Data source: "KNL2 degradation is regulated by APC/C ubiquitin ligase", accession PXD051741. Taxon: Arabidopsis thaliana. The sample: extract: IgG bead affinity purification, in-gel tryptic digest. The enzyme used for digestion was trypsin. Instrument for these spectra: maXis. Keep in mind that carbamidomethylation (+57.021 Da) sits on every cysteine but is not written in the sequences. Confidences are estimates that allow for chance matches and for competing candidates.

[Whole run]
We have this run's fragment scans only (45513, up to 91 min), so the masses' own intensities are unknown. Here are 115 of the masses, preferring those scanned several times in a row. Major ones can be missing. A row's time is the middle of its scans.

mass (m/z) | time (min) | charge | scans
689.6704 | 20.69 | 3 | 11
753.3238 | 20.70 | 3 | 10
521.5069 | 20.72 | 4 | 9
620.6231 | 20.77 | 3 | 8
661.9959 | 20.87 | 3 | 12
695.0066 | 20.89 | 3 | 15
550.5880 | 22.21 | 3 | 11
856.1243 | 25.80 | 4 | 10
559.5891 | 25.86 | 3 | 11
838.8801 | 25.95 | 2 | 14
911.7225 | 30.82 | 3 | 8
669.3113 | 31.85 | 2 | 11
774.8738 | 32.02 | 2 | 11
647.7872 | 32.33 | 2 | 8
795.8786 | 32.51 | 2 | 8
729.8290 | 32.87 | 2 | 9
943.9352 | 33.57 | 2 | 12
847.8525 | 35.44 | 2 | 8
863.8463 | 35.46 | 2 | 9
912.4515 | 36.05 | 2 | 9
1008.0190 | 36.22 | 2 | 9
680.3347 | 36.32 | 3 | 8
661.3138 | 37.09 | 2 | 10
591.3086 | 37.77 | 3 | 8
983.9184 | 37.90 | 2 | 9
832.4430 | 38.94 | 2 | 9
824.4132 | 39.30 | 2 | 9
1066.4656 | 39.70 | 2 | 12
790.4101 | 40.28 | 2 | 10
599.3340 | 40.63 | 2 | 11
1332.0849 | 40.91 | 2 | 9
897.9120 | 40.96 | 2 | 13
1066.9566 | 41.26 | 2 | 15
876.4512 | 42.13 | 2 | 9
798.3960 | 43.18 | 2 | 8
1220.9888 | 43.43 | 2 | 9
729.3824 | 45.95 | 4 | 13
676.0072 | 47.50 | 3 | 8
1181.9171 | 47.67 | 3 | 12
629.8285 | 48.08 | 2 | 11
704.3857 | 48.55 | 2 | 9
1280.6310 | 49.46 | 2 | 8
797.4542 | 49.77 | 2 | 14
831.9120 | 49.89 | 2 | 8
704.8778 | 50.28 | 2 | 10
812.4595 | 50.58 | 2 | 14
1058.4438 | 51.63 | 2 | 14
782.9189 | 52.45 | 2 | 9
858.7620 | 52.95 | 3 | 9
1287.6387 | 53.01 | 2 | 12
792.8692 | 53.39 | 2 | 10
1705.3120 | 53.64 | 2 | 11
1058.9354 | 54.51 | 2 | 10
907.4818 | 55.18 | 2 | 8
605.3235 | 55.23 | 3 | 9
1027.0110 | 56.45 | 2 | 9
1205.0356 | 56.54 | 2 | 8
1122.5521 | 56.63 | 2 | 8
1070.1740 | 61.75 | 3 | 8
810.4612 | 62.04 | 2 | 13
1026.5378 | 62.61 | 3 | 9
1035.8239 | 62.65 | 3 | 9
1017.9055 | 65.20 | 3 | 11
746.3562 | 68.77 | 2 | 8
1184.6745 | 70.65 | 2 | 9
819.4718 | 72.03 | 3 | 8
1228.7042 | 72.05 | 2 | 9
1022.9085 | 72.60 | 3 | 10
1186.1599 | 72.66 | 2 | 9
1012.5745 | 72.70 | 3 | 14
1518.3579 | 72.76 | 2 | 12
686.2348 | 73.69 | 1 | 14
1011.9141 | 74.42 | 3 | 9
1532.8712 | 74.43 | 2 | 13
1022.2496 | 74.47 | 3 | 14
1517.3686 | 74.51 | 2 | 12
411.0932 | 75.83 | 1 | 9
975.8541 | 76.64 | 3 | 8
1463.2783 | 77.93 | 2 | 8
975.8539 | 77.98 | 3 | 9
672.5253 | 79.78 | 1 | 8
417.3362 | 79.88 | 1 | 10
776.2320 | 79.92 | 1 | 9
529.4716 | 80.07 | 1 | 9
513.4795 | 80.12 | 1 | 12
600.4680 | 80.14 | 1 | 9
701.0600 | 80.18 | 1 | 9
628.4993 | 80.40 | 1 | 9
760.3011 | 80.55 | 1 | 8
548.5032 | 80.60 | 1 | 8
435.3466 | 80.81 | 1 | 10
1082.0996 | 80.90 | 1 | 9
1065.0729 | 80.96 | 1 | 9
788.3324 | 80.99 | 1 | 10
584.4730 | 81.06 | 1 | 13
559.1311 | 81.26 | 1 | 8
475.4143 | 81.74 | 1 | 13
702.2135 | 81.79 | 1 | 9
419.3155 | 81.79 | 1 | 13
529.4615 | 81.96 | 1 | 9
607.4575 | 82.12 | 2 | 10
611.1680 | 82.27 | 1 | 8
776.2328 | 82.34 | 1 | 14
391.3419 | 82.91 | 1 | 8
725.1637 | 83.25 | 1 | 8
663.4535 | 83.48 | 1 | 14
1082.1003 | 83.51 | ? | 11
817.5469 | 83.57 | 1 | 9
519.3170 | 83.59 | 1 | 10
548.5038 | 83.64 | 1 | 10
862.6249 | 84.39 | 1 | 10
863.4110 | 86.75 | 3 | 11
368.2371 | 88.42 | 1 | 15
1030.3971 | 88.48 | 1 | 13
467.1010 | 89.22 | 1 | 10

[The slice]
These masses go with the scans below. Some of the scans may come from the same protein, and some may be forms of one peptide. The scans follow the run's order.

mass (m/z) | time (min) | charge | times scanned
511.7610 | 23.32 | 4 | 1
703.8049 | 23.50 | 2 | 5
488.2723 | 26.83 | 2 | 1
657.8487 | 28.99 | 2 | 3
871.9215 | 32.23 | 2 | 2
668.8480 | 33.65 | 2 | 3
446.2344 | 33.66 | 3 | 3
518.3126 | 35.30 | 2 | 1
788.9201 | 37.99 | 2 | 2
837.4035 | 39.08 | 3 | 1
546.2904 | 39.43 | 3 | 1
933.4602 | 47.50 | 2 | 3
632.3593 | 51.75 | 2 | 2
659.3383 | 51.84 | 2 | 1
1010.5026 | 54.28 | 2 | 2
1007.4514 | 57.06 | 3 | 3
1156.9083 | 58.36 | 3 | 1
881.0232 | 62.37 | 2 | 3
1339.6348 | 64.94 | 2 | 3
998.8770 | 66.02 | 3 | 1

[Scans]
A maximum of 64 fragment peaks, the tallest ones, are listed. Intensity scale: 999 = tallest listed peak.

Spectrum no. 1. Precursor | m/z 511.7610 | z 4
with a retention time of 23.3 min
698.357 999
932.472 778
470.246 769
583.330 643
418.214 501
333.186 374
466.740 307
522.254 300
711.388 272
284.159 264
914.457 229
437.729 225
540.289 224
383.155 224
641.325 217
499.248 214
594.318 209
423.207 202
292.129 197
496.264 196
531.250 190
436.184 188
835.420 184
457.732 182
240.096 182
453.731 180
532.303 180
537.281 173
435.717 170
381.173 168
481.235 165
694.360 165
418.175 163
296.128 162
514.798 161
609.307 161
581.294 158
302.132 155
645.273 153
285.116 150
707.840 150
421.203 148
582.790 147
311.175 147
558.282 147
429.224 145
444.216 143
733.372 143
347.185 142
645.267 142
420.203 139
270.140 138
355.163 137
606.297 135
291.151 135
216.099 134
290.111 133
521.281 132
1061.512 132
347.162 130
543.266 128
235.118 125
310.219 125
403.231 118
Proposed sequence: TNSPVISQGVEPHGTHVER
Confidence: firm
From: T23J18.15 (Q9LPY6)
Ion assignments:
216.099	b2
235.118	int(PH)
284.159	int(SPV)
285.116	b3-18
383.155	b4-17
403.231	y3
418.214	y7^2
457.732	y8-18^2
466.740	y8^2
481.235	b5-18
499.248	b5
522.254	y9-18^2
540.289	y4
594.318	b6-18
609.307	y11^2
698.357	y6
707.840	y13-18^2
835.420	y7
914.457	y8-18
932.472	y8
1061.512	y9

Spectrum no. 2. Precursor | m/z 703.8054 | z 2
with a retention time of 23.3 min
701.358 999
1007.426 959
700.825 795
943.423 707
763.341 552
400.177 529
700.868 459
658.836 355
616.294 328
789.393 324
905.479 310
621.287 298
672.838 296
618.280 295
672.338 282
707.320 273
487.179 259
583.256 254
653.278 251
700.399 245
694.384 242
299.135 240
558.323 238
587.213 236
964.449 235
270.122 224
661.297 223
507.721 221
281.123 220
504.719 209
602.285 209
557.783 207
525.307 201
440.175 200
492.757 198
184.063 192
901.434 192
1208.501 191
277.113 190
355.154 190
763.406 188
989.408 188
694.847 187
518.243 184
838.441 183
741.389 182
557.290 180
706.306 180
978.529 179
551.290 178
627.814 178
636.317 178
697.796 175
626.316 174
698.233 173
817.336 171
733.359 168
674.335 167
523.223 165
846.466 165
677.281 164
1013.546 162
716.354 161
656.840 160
Proposed sequence: TPSNPM[+15.9949]GSTTFNH
Confidence: firm
From: Transcription initiation factor TFIID subunit 12 (TAF12, Q9SR71)
Ion assignments:
270.122	y2
400.177	b4
518.243	y4
653.278	y12^2
706.306	y6
763.341	y7
943.423	y9-64
989.408	y9-18
1007.426	y9
1208.501	y11

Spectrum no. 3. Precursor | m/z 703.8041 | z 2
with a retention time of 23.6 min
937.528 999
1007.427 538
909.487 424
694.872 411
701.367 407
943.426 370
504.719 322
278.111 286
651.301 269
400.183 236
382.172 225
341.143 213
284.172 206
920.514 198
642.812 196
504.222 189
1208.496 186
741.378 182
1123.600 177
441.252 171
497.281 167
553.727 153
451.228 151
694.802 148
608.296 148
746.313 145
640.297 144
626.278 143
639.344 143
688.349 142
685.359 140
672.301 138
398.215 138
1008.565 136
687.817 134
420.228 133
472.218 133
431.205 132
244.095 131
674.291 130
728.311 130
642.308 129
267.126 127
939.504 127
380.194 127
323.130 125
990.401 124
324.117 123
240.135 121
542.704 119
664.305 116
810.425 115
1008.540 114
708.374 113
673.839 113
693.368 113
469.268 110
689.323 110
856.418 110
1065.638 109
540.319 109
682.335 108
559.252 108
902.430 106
Same precursor as scan 2 and at about the same time. The peaks in common include that scan's b4, y9 and y11.
Proposed sequence: TPSNPM[+15.9949]GSTTFNH
Confidence: good
From: Transcription initiation factor TFIID subunit 12 (TAF12, Q9SR71)
Ion assignments:
382.172	y7^2
400.183	b4
472.218	y9-64^2
504.222	y9^2
694.802	parent-18^2
746.313	y7-17
943.426	y9-64
1007.427	y9
1208.496	y11

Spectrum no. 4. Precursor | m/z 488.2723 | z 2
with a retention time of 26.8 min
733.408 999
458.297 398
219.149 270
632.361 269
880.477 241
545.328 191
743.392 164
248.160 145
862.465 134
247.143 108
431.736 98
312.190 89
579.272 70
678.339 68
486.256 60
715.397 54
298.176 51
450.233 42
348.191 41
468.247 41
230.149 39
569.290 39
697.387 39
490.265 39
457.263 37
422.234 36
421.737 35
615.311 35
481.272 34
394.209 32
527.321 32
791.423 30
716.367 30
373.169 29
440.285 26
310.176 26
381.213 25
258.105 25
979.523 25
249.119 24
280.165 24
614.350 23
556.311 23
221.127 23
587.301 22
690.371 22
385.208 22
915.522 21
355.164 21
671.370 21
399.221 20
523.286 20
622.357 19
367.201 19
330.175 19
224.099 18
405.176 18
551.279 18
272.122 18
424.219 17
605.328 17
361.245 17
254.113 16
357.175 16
Proposed sequence: no reliable match

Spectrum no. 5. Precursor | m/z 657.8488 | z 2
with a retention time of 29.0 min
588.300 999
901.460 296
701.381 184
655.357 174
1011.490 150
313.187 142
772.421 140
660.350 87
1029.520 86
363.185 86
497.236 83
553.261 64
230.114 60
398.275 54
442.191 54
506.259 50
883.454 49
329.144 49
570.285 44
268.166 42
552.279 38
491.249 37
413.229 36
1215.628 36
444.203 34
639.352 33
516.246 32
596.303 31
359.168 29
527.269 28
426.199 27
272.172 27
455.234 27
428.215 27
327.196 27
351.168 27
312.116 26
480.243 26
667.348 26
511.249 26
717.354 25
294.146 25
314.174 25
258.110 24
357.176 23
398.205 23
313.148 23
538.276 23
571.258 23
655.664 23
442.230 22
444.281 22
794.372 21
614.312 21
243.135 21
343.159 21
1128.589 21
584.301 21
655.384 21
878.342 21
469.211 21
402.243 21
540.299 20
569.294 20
Proposed sequence: NISLADLDPGTAK
Confidence: tentative
Alternative assignments: NISLADLPDGTAK, speculative
These differ by one swap of neighbours.
From: Protein COFACTOR ASSEMBLY OF COMPLEX C SUBUNIT B CCB3, chloroplastic (CCB3, Q8RWM7), if the peptide is right
Ion assignments (best match):
230.114	int(GTA)
570.285	y6-18
588.300	y6
596.303	b6-18
614.312	b6
701.381	y7

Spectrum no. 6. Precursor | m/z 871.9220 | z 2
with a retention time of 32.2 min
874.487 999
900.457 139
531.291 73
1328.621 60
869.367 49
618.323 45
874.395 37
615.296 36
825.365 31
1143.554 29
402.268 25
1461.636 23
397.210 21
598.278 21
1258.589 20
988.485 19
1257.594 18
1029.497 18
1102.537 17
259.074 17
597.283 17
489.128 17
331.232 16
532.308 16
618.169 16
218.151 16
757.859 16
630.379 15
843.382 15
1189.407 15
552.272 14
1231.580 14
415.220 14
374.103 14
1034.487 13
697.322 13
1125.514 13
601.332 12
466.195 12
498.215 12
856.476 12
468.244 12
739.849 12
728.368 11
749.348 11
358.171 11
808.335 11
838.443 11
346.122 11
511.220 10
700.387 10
Proposed sequence: EVSVANNEPGQSPWTK
Confidence: firm
From: T23J18.15 (Q9LPY6)
Ion assignments:
397.210	b4-18
415.220	b4
468.244	b5-18
531.291	y4
618.323	y5
728.368	y6-18
749.348	y14-17^2
757.859	y14^2
825.365	b8-18
843.382	b8
900.457	y8
1029.497	y9
1125.514	b11
1257.594	y11
1258.589	y11 isotope
1328.621	y12

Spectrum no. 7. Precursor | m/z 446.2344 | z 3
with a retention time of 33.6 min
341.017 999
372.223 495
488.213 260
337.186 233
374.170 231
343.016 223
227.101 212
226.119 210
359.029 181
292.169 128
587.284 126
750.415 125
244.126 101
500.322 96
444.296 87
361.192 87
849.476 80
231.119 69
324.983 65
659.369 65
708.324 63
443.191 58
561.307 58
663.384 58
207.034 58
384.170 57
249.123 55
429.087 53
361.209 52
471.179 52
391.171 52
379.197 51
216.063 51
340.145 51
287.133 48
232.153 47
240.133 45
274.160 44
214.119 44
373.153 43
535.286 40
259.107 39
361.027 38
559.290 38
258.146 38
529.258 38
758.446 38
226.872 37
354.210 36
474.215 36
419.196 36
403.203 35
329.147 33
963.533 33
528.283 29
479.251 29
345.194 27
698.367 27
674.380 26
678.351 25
Proposed sequence: LMENVASIFQGK
Confidence: good
From: Tropinone reductase homolog At2g29170 (At2g29170, Q9ZW04)
Ion assignments:
240.133	y4^2
374.170	b3
471.179	b4-17
479.251	y4
488.213	b4
559.290	a5
587.284	b5
750.415	y7
849.476	y8
963.533	y9

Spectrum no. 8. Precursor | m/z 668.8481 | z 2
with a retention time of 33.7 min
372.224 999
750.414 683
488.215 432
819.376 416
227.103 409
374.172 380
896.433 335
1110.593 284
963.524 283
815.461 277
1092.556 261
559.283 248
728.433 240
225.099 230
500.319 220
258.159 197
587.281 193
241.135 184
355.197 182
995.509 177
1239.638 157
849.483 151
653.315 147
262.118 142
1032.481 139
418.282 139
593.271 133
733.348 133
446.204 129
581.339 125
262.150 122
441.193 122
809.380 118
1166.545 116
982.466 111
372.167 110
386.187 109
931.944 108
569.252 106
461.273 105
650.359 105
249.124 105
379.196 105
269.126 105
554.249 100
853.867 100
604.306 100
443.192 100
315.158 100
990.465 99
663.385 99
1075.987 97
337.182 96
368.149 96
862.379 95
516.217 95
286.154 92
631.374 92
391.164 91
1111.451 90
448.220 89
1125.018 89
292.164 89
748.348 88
The same neutral mass as scan 7, at another charge and at about the same time. The peaks in common include that scan's b3, b4, b5, y7, y8 and y9.
Proposed sequence: LMENVASIFQGK
Confidence: good
From: Tropinone reductase homolog At2g29170 (At2g29170, Q9ZW04)
Ion assignments:
315.158	y3-17
374.172	b3
488.215	b4
559.283	a5
587.281	b5
750.414	y7
849.483	y8
963.524	y9
1092.556	y10

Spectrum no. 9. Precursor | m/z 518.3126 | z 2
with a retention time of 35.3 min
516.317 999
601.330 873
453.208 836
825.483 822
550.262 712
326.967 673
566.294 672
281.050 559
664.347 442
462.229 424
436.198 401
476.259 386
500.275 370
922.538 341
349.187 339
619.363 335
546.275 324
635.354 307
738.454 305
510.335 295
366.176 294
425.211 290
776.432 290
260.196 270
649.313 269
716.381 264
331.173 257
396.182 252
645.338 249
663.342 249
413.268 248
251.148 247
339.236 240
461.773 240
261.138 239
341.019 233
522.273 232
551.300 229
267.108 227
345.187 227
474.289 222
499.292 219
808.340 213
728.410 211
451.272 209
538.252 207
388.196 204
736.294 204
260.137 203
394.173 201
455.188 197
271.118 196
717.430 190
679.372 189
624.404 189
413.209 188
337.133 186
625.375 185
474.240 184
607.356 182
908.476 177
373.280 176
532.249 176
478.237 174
Proposed sequence: IPSLDHLIK
Confidence: firm
From: Transcription factor 25 (At2g46900, A0A178VSX5)
Ion assignments:
260.196	y2
373.280	y3
461.773	y8^2
510.335	y4
607.356	y5-18
625.375	y5
635.354	a6
645.338	b6-18
663.342	b6
738.454	y6
776.432	b7
825.483	y7
922.538	y8

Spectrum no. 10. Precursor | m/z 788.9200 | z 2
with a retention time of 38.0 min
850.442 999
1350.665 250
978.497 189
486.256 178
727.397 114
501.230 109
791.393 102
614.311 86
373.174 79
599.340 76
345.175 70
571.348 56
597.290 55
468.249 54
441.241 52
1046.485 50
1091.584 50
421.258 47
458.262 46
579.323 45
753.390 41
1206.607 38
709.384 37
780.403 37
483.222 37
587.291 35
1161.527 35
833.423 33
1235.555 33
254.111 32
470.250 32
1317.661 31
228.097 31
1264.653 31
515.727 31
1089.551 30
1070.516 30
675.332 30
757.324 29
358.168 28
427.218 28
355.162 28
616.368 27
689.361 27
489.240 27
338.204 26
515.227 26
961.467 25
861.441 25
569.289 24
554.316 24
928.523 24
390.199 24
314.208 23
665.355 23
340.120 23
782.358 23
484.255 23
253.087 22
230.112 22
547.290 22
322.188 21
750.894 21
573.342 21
Proposed sequence: LISGDLQPSSGTVFR
Confidence: firm
From: ABC transporter F family member 3 (ABCF3, Q8H0V6)
Ion assignments:
314.208	b3
322.188	y2
345.175	int(SGTV)
373.174	int(ISGD)
421.258	y3
458.262	a5
468.249	b5-18
486.256	b5
571.348	a6
579.323	y5
599.340	b6
709.384	b7-18
727.397	b7
753.390	y7
780.403	parent-17^2
833.423	y8-17
850.442	y8
961.467	y9-17
978.497	y9
1091.584	y10
1206.607	y11
1350.665	y13

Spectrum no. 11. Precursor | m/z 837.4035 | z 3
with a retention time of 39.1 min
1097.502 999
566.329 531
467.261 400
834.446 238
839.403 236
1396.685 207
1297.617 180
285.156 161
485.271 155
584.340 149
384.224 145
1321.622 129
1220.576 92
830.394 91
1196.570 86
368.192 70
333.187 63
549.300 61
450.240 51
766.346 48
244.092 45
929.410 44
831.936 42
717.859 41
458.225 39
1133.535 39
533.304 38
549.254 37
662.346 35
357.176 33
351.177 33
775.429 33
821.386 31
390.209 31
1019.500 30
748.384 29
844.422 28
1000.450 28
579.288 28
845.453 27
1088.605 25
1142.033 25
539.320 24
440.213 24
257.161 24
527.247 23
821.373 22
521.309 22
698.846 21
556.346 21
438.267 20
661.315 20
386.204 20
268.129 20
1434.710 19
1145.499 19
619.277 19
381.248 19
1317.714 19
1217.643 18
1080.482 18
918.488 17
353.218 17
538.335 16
Proposed sequence: not identified

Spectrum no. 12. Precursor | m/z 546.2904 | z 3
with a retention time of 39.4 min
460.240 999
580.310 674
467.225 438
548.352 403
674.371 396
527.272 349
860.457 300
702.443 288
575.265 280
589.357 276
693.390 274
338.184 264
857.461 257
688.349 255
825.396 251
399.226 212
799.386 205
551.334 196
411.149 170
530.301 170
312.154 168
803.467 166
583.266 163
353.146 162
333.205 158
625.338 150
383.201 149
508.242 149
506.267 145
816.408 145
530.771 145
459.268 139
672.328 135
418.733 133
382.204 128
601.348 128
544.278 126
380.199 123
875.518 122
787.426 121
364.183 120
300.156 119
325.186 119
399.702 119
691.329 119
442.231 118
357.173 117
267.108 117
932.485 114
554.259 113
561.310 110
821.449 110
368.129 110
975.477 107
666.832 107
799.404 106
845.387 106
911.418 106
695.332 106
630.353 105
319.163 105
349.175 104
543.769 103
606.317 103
Proposed sequence: SIHELLQQIDPSEK
Confidence: firm
From: Transcription initiation factor TFIID subunit 12 (TAF12, Q9SR71)
Ion assignments:
338.184	b3
357.173	int(QID)
399.702	y7-18^2
442.231	y4-18
460.240	y4
467.225	b4
575.265	y5
580.310	b5
688.349	y6
693.390	b6
799.386	y7-17
816.408	y7
821.449	b7
932.485	b8-17

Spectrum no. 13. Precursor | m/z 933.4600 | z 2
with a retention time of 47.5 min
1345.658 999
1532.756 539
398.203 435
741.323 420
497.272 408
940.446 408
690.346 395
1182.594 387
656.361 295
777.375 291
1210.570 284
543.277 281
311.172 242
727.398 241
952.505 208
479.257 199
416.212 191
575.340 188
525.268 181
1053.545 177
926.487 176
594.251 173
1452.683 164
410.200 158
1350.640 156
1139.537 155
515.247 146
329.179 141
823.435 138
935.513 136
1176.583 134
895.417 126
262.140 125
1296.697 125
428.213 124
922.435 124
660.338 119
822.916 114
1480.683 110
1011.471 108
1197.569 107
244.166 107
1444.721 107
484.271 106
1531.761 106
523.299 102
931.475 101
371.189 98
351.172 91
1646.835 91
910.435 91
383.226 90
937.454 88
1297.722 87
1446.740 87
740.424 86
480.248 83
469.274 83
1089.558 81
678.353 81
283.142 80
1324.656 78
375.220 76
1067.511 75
Proposed sequence: AASALELAQAYSPFSDPK
Confidence: good
From: T23J18.15 (Q9LPY6)
Ion assignments:
244.166	y2
283.142	b4-18
428.213	y4-18
525.268	b6-18
543.277	b6
656.361	b7
690.346	y6
727.398	b8
777.375	y7
922.435	y8-18
926.487	b10
940.446	y8
1011.471	y9
1089.558	b11
1139.537	y10
1176.583	b12
1210.570	y11
1452.683	y13

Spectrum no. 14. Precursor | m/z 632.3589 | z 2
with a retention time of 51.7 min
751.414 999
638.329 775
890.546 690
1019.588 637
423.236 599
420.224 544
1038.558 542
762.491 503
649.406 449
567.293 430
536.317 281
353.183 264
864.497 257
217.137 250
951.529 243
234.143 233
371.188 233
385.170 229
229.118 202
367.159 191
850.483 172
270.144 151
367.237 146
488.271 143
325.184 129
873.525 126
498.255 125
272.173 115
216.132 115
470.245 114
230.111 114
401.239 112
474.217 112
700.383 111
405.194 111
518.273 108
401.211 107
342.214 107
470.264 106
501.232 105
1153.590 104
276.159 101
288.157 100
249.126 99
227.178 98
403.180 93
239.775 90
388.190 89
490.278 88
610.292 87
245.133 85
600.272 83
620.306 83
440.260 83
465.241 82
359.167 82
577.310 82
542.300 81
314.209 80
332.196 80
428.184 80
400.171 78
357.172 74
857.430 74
Proposed sequence: MLEQLLIFTR
Confidence: firm
From: AT4g30600/F17I23_60 (At4g30600, Q9M0A0)
Ion assignments:
217.137	a2
245.133	b2
423.236	y3
536.317	y4
649.406	y5
762.491	y6
873.525	y7-17
890.546	y7
1019.588	y8

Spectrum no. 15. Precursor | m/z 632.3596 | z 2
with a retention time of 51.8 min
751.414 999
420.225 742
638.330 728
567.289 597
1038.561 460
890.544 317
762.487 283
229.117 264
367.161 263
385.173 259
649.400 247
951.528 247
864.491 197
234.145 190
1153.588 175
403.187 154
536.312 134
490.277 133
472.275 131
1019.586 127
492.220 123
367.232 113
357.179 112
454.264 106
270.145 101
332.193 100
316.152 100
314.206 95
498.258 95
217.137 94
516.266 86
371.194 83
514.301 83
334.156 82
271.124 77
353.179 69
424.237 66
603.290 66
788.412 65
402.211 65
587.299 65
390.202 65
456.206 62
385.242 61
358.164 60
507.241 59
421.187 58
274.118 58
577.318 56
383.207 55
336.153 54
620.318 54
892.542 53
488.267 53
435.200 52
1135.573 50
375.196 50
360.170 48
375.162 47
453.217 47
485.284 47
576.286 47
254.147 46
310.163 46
Same precursor as scan 14 and at about the same time. Recurring here: that scan's y4, y5, y6, y7 and y8.
Proposed sequence: MLEQLLIFTR
Confidence: good
From: AT4g30600/F17I23_60 (At4g30600, Q9M0A0)
Ion assignments:
217.137	a2
536.312	y4
649.400	y5
762.487	y6
890.544	y7
1019.586	y8

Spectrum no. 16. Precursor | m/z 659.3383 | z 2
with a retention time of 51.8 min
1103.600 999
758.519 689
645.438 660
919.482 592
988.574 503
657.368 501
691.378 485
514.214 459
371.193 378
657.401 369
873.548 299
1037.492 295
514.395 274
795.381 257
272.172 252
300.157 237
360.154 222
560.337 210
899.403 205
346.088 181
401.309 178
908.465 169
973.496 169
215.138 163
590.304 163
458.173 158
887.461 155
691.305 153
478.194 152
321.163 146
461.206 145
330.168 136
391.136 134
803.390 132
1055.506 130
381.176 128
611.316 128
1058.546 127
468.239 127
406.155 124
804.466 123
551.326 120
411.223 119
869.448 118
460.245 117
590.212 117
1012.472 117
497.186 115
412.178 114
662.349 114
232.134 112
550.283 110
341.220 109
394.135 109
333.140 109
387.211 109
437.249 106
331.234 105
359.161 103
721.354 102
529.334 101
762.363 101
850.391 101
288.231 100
Proposed sequence: [-17.0265]-QSSLDLMTQALK
Confidence: good
From: Transcription factor 25 (At2g46900, A0A178VSX5)
Ion assignments:
331.234	y3
381.176	b4-18
460.245	y8^2
497.186	b5-17
514.214	b5
560.337	y5
691.378	y6
804.466	y7
919.482	y8

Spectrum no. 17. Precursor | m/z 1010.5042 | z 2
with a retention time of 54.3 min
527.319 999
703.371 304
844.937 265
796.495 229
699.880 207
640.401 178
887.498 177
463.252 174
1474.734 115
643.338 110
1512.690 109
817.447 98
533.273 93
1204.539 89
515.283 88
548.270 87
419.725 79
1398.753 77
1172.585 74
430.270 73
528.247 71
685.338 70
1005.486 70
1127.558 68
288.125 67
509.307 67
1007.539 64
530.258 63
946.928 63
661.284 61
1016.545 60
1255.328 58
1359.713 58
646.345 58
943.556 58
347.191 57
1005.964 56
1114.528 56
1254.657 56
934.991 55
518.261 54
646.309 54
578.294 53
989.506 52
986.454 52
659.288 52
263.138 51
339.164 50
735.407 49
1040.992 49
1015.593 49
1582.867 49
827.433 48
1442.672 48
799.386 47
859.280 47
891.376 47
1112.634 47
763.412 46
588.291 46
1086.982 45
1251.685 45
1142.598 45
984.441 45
Proposed sequence: AEMTLDETLEALGLNANSK
Confidence: good
From: Transcription factor 25 (At2g46900, A0A178VSX5)
Ion assignments:
528.247	b5-18
533.273	y5
646.345	y6
661.284	b6
703.371	y7
844.937	y16^2
887.498	y9
891.376	b8
986.454	b9-18
1016.545	y10
1204.539	b11
1359.713	y13
1474.734	y14

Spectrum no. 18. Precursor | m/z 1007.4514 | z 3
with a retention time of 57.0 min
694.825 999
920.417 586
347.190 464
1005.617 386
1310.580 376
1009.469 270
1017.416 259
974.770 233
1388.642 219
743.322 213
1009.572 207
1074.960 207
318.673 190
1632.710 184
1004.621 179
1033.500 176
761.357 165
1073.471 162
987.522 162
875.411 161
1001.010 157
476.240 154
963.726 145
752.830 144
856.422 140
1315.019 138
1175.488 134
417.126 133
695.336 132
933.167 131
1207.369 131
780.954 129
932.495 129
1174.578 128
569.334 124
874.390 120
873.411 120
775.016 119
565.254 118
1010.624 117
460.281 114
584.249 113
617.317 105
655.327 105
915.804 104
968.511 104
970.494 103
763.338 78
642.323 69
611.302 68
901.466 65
Proposed sequence: SSINPFDLLNDGDEDPEEIDDETIAEK
Confidence: good
From: Transcription factor 25 (At2g46900, A0A178VSX5)
Ion assignments:
347.190	y3
417.126	int(DGDE)
460.281	y4
694.825	y12^2
743.322	b7-18
761.357	b7
856.422	b8-18
874.390	y15^2
920.417	y8
970.494	b9-17
987.522	b9
1017.416	y18^2
1033.500	y9
1388.642	b13
1632.710	b15

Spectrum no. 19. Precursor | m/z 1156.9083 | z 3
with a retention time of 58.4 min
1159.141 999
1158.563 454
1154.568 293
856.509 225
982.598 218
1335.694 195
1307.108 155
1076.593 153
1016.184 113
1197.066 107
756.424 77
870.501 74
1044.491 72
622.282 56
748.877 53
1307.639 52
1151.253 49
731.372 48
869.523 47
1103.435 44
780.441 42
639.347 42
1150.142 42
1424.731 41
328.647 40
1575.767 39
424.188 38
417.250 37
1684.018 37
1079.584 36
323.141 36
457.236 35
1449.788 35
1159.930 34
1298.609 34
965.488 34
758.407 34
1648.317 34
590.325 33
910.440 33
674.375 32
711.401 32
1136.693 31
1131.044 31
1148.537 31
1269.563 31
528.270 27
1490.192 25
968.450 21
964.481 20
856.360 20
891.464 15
Proposed sequence: FEFPTPDDKPGPPIISFSDASFGYPGGPLLFR
Confidence: tentative
From: ABC transporter F family member 3 (ABCF3, Q8H0V6), if the peptide is right
Ion assignments:
424.188	b3
622.282	b5
748.877	y14^2
856.509	y8
1044.491	b19^2
1076.593	y10
1151.253	parent-17^3
1197.066	b22^2
1298.609	b24-17^2
1307.108	b24^2

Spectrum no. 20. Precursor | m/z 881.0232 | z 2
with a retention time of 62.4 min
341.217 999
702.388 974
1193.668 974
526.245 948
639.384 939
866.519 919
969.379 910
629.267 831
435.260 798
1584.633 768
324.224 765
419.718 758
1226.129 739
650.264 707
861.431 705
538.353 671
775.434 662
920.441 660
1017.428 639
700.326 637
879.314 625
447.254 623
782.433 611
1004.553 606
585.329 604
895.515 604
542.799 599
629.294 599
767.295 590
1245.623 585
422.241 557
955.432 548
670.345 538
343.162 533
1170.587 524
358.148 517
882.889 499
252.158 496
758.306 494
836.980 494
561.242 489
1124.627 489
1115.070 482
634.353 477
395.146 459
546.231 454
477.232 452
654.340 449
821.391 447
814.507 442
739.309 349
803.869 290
Proposed sequence: LPLLTDELLDAILPPK
Confidence: good
From: hypothetical protein (AT9943_LOCUS5214, A0A7G2E6L3)
Ion assignments:
324.224	b3
341.217	y3
538.353	b5
782.433	b7
866.519	y8
895.515	b8

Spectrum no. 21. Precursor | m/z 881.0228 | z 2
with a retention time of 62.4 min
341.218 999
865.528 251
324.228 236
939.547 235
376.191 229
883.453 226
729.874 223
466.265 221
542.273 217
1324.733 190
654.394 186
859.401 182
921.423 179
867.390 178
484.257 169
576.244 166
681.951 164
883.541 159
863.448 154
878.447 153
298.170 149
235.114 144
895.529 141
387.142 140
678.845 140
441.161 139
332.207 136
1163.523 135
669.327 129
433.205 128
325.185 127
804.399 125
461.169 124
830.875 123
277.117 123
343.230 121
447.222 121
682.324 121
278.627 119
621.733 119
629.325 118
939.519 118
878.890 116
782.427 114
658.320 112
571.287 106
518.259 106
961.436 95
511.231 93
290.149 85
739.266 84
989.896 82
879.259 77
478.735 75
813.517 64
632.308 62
The same precursor as scan 20 and at about the same time. Recurring here: that scan's b3, b7, b8 and y3.
Proposed sequence: LPLLTDELLDAILPPK
Confidence: good
From: hypothetical protein (AT9943_LOCUS5214, A0A7G2E6L3)
Ion assignments:
324.228	b3
341.218	y3
782.427	b7
895.529	b8
1324.733	y12

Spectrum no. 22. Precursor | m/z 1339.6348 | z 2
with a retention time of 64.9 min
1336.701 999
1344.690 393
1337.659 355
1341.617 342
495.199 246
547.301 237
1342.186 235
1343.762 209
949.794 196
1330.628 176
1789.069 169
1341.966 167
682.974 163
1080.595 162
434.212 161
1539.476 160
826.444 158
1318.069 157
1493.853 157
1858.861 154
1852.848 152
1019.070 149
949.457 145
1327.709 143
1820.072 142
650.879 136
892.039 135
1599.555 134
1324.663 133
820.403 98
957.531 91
Proposed sequence: SAADLVIESLEQDGTEAESWLCVR
Confidence: tentative
From: Transcription factor 25 (At2g46900, A0A178VSX5), if the peptide is right
Ion assignments:
434.212	y3
547.301	y4
820.403	y6
949.457	y7
1330.628	parent-18^2
1858.861	b18

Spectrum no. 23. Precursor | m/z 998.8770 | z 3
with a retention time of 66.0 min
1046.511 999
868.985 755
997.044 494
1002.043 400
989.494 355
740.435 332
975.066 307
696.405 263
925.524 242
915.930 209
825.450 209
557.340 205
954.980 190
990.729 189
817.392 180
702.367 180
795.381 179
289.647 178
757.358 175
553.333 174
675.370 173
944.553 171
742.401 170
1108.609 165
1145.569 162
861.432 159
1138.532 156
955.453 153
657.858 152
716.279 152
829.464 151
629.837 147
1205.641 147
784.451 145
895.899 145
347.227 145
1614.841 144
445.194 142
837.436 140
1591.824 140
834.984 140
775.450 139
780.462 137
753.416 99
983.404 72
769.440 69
Proposed sequence: LINLNQPDLVLFVGEALVGNDAVDQLSK
Confidence: good
From: AT4g30600/F17I23_60 (At4g30600, Q9M0A0)
Ion assignments:
347.227	y3
629.837	y12^2
696.405	b6
742.401	y7-18
775.450	b7-18
989.494	y9
1046.511	y10
1145.569	y11
1205.641	y23-17^2
1614.841	y16

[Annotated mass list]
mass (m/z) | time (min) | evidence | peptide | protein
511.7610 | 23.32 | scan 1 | TNSPVISQGVEPHGTHVER | T23J18.15 (Q9LPY6)
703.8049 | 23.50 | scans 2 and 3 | TPSNPM[+15.9949]GSTTFNH | TAF12
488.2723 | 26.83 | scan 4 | unknown | -
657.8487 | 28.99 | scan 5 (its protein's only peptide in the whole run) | NISLADLDPGTAK (only a guess) | CCB3, if the peptide is right (rests on one peptide)
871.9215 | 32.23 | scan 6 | EVSVANNEPGQSPWTK | T23J18.15 (Q9LPY6)
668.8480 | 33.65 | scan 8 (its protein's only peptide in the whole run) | LMENVASIFQGK | At2g29170 (rests on one peptide)
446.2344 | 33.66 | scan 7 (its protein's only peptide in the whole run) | LMENVASIFQGK | At2g29170 (rests on one peptide)
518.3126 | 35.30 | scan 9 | IPSLDHLIK | Transcription factor 25 (A0A178VSX5)
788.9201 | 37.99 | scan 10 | LISGDLQPSSGTVFR | ABCF3
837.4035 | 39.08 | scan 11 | unknown | -
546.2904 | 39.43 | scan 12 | SIHELLQQIDPSEK | TAF12
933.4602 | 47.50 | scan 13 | AASALELAQAYSPFSDPK | T23J18.15 (Q9LPY6)
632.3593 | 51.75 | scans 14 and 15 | MLEQLLIFTR | AT4g30600/F17I23_60 (Q9M0A0)
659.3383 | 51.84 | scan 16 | [-17.0265]-QSSLDLMTQALK | Transcription factor 25 (A0A178VSX5)
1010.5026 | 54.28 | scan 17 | AEMTLDETLEALGLNANSK | Transcription factor 25 (A0A178VSX5)
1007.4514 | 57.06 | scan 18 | SSINPFDLLNDGDEDPEEIDDETIAEK | Transcription factor 25 (A0A178VSX5)
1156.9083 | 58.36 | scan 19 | FEFPTPDDKPGPPIISFSDASFGYPGGPLLFR (uncertain) | ABCF3, if the peptide is right
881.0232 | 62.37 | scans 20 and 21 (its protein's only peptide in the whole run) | LPLLTDELLDAILPPK | hypothetical protein (A0A7G2E6L3) (rests on one peptide)
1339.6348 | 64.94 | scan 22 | SAADLVIESLEQDGTEAESWLCVR (uncertain) | Transcription factor 25 (A0A178VSX5), if the peptide is right
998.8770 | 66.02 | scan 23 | LINLNQPDLVLFVGEALVGNDAVDQLSK | AT4g30600/F17I23_60 (Q9M0A0)

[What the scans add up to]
- Scans 1, 6 and 13: 3 peptides of T23J18.15 (Q9LPY6). These scans cover residues 161-176, 224-242 and 562-579 of its 617 residues.
- Scans 2, 3 and 12: 2 peptides of Transcription initiation factor TFIID subunit 12 (TAF12, Q9SR71). These scans cover residues 404-417 and 527-539 of its 539 residues.
- Scans 9, 16, 17 and 18: 4 peptides of Transcription factor 25 (At2g46900, A0A178VSX5). These scans cover residues 37-63, 104-122, 425-436 and 472-480 of its 627 residues. Scan 22 may belong here too.
- Scans 14, 15 and 23: 2 peptides of AT4g30600/F17I23_60 (At4g30600, Q9M0A0). These scans cover residues 1-10 and 535-562 of its 634 residues.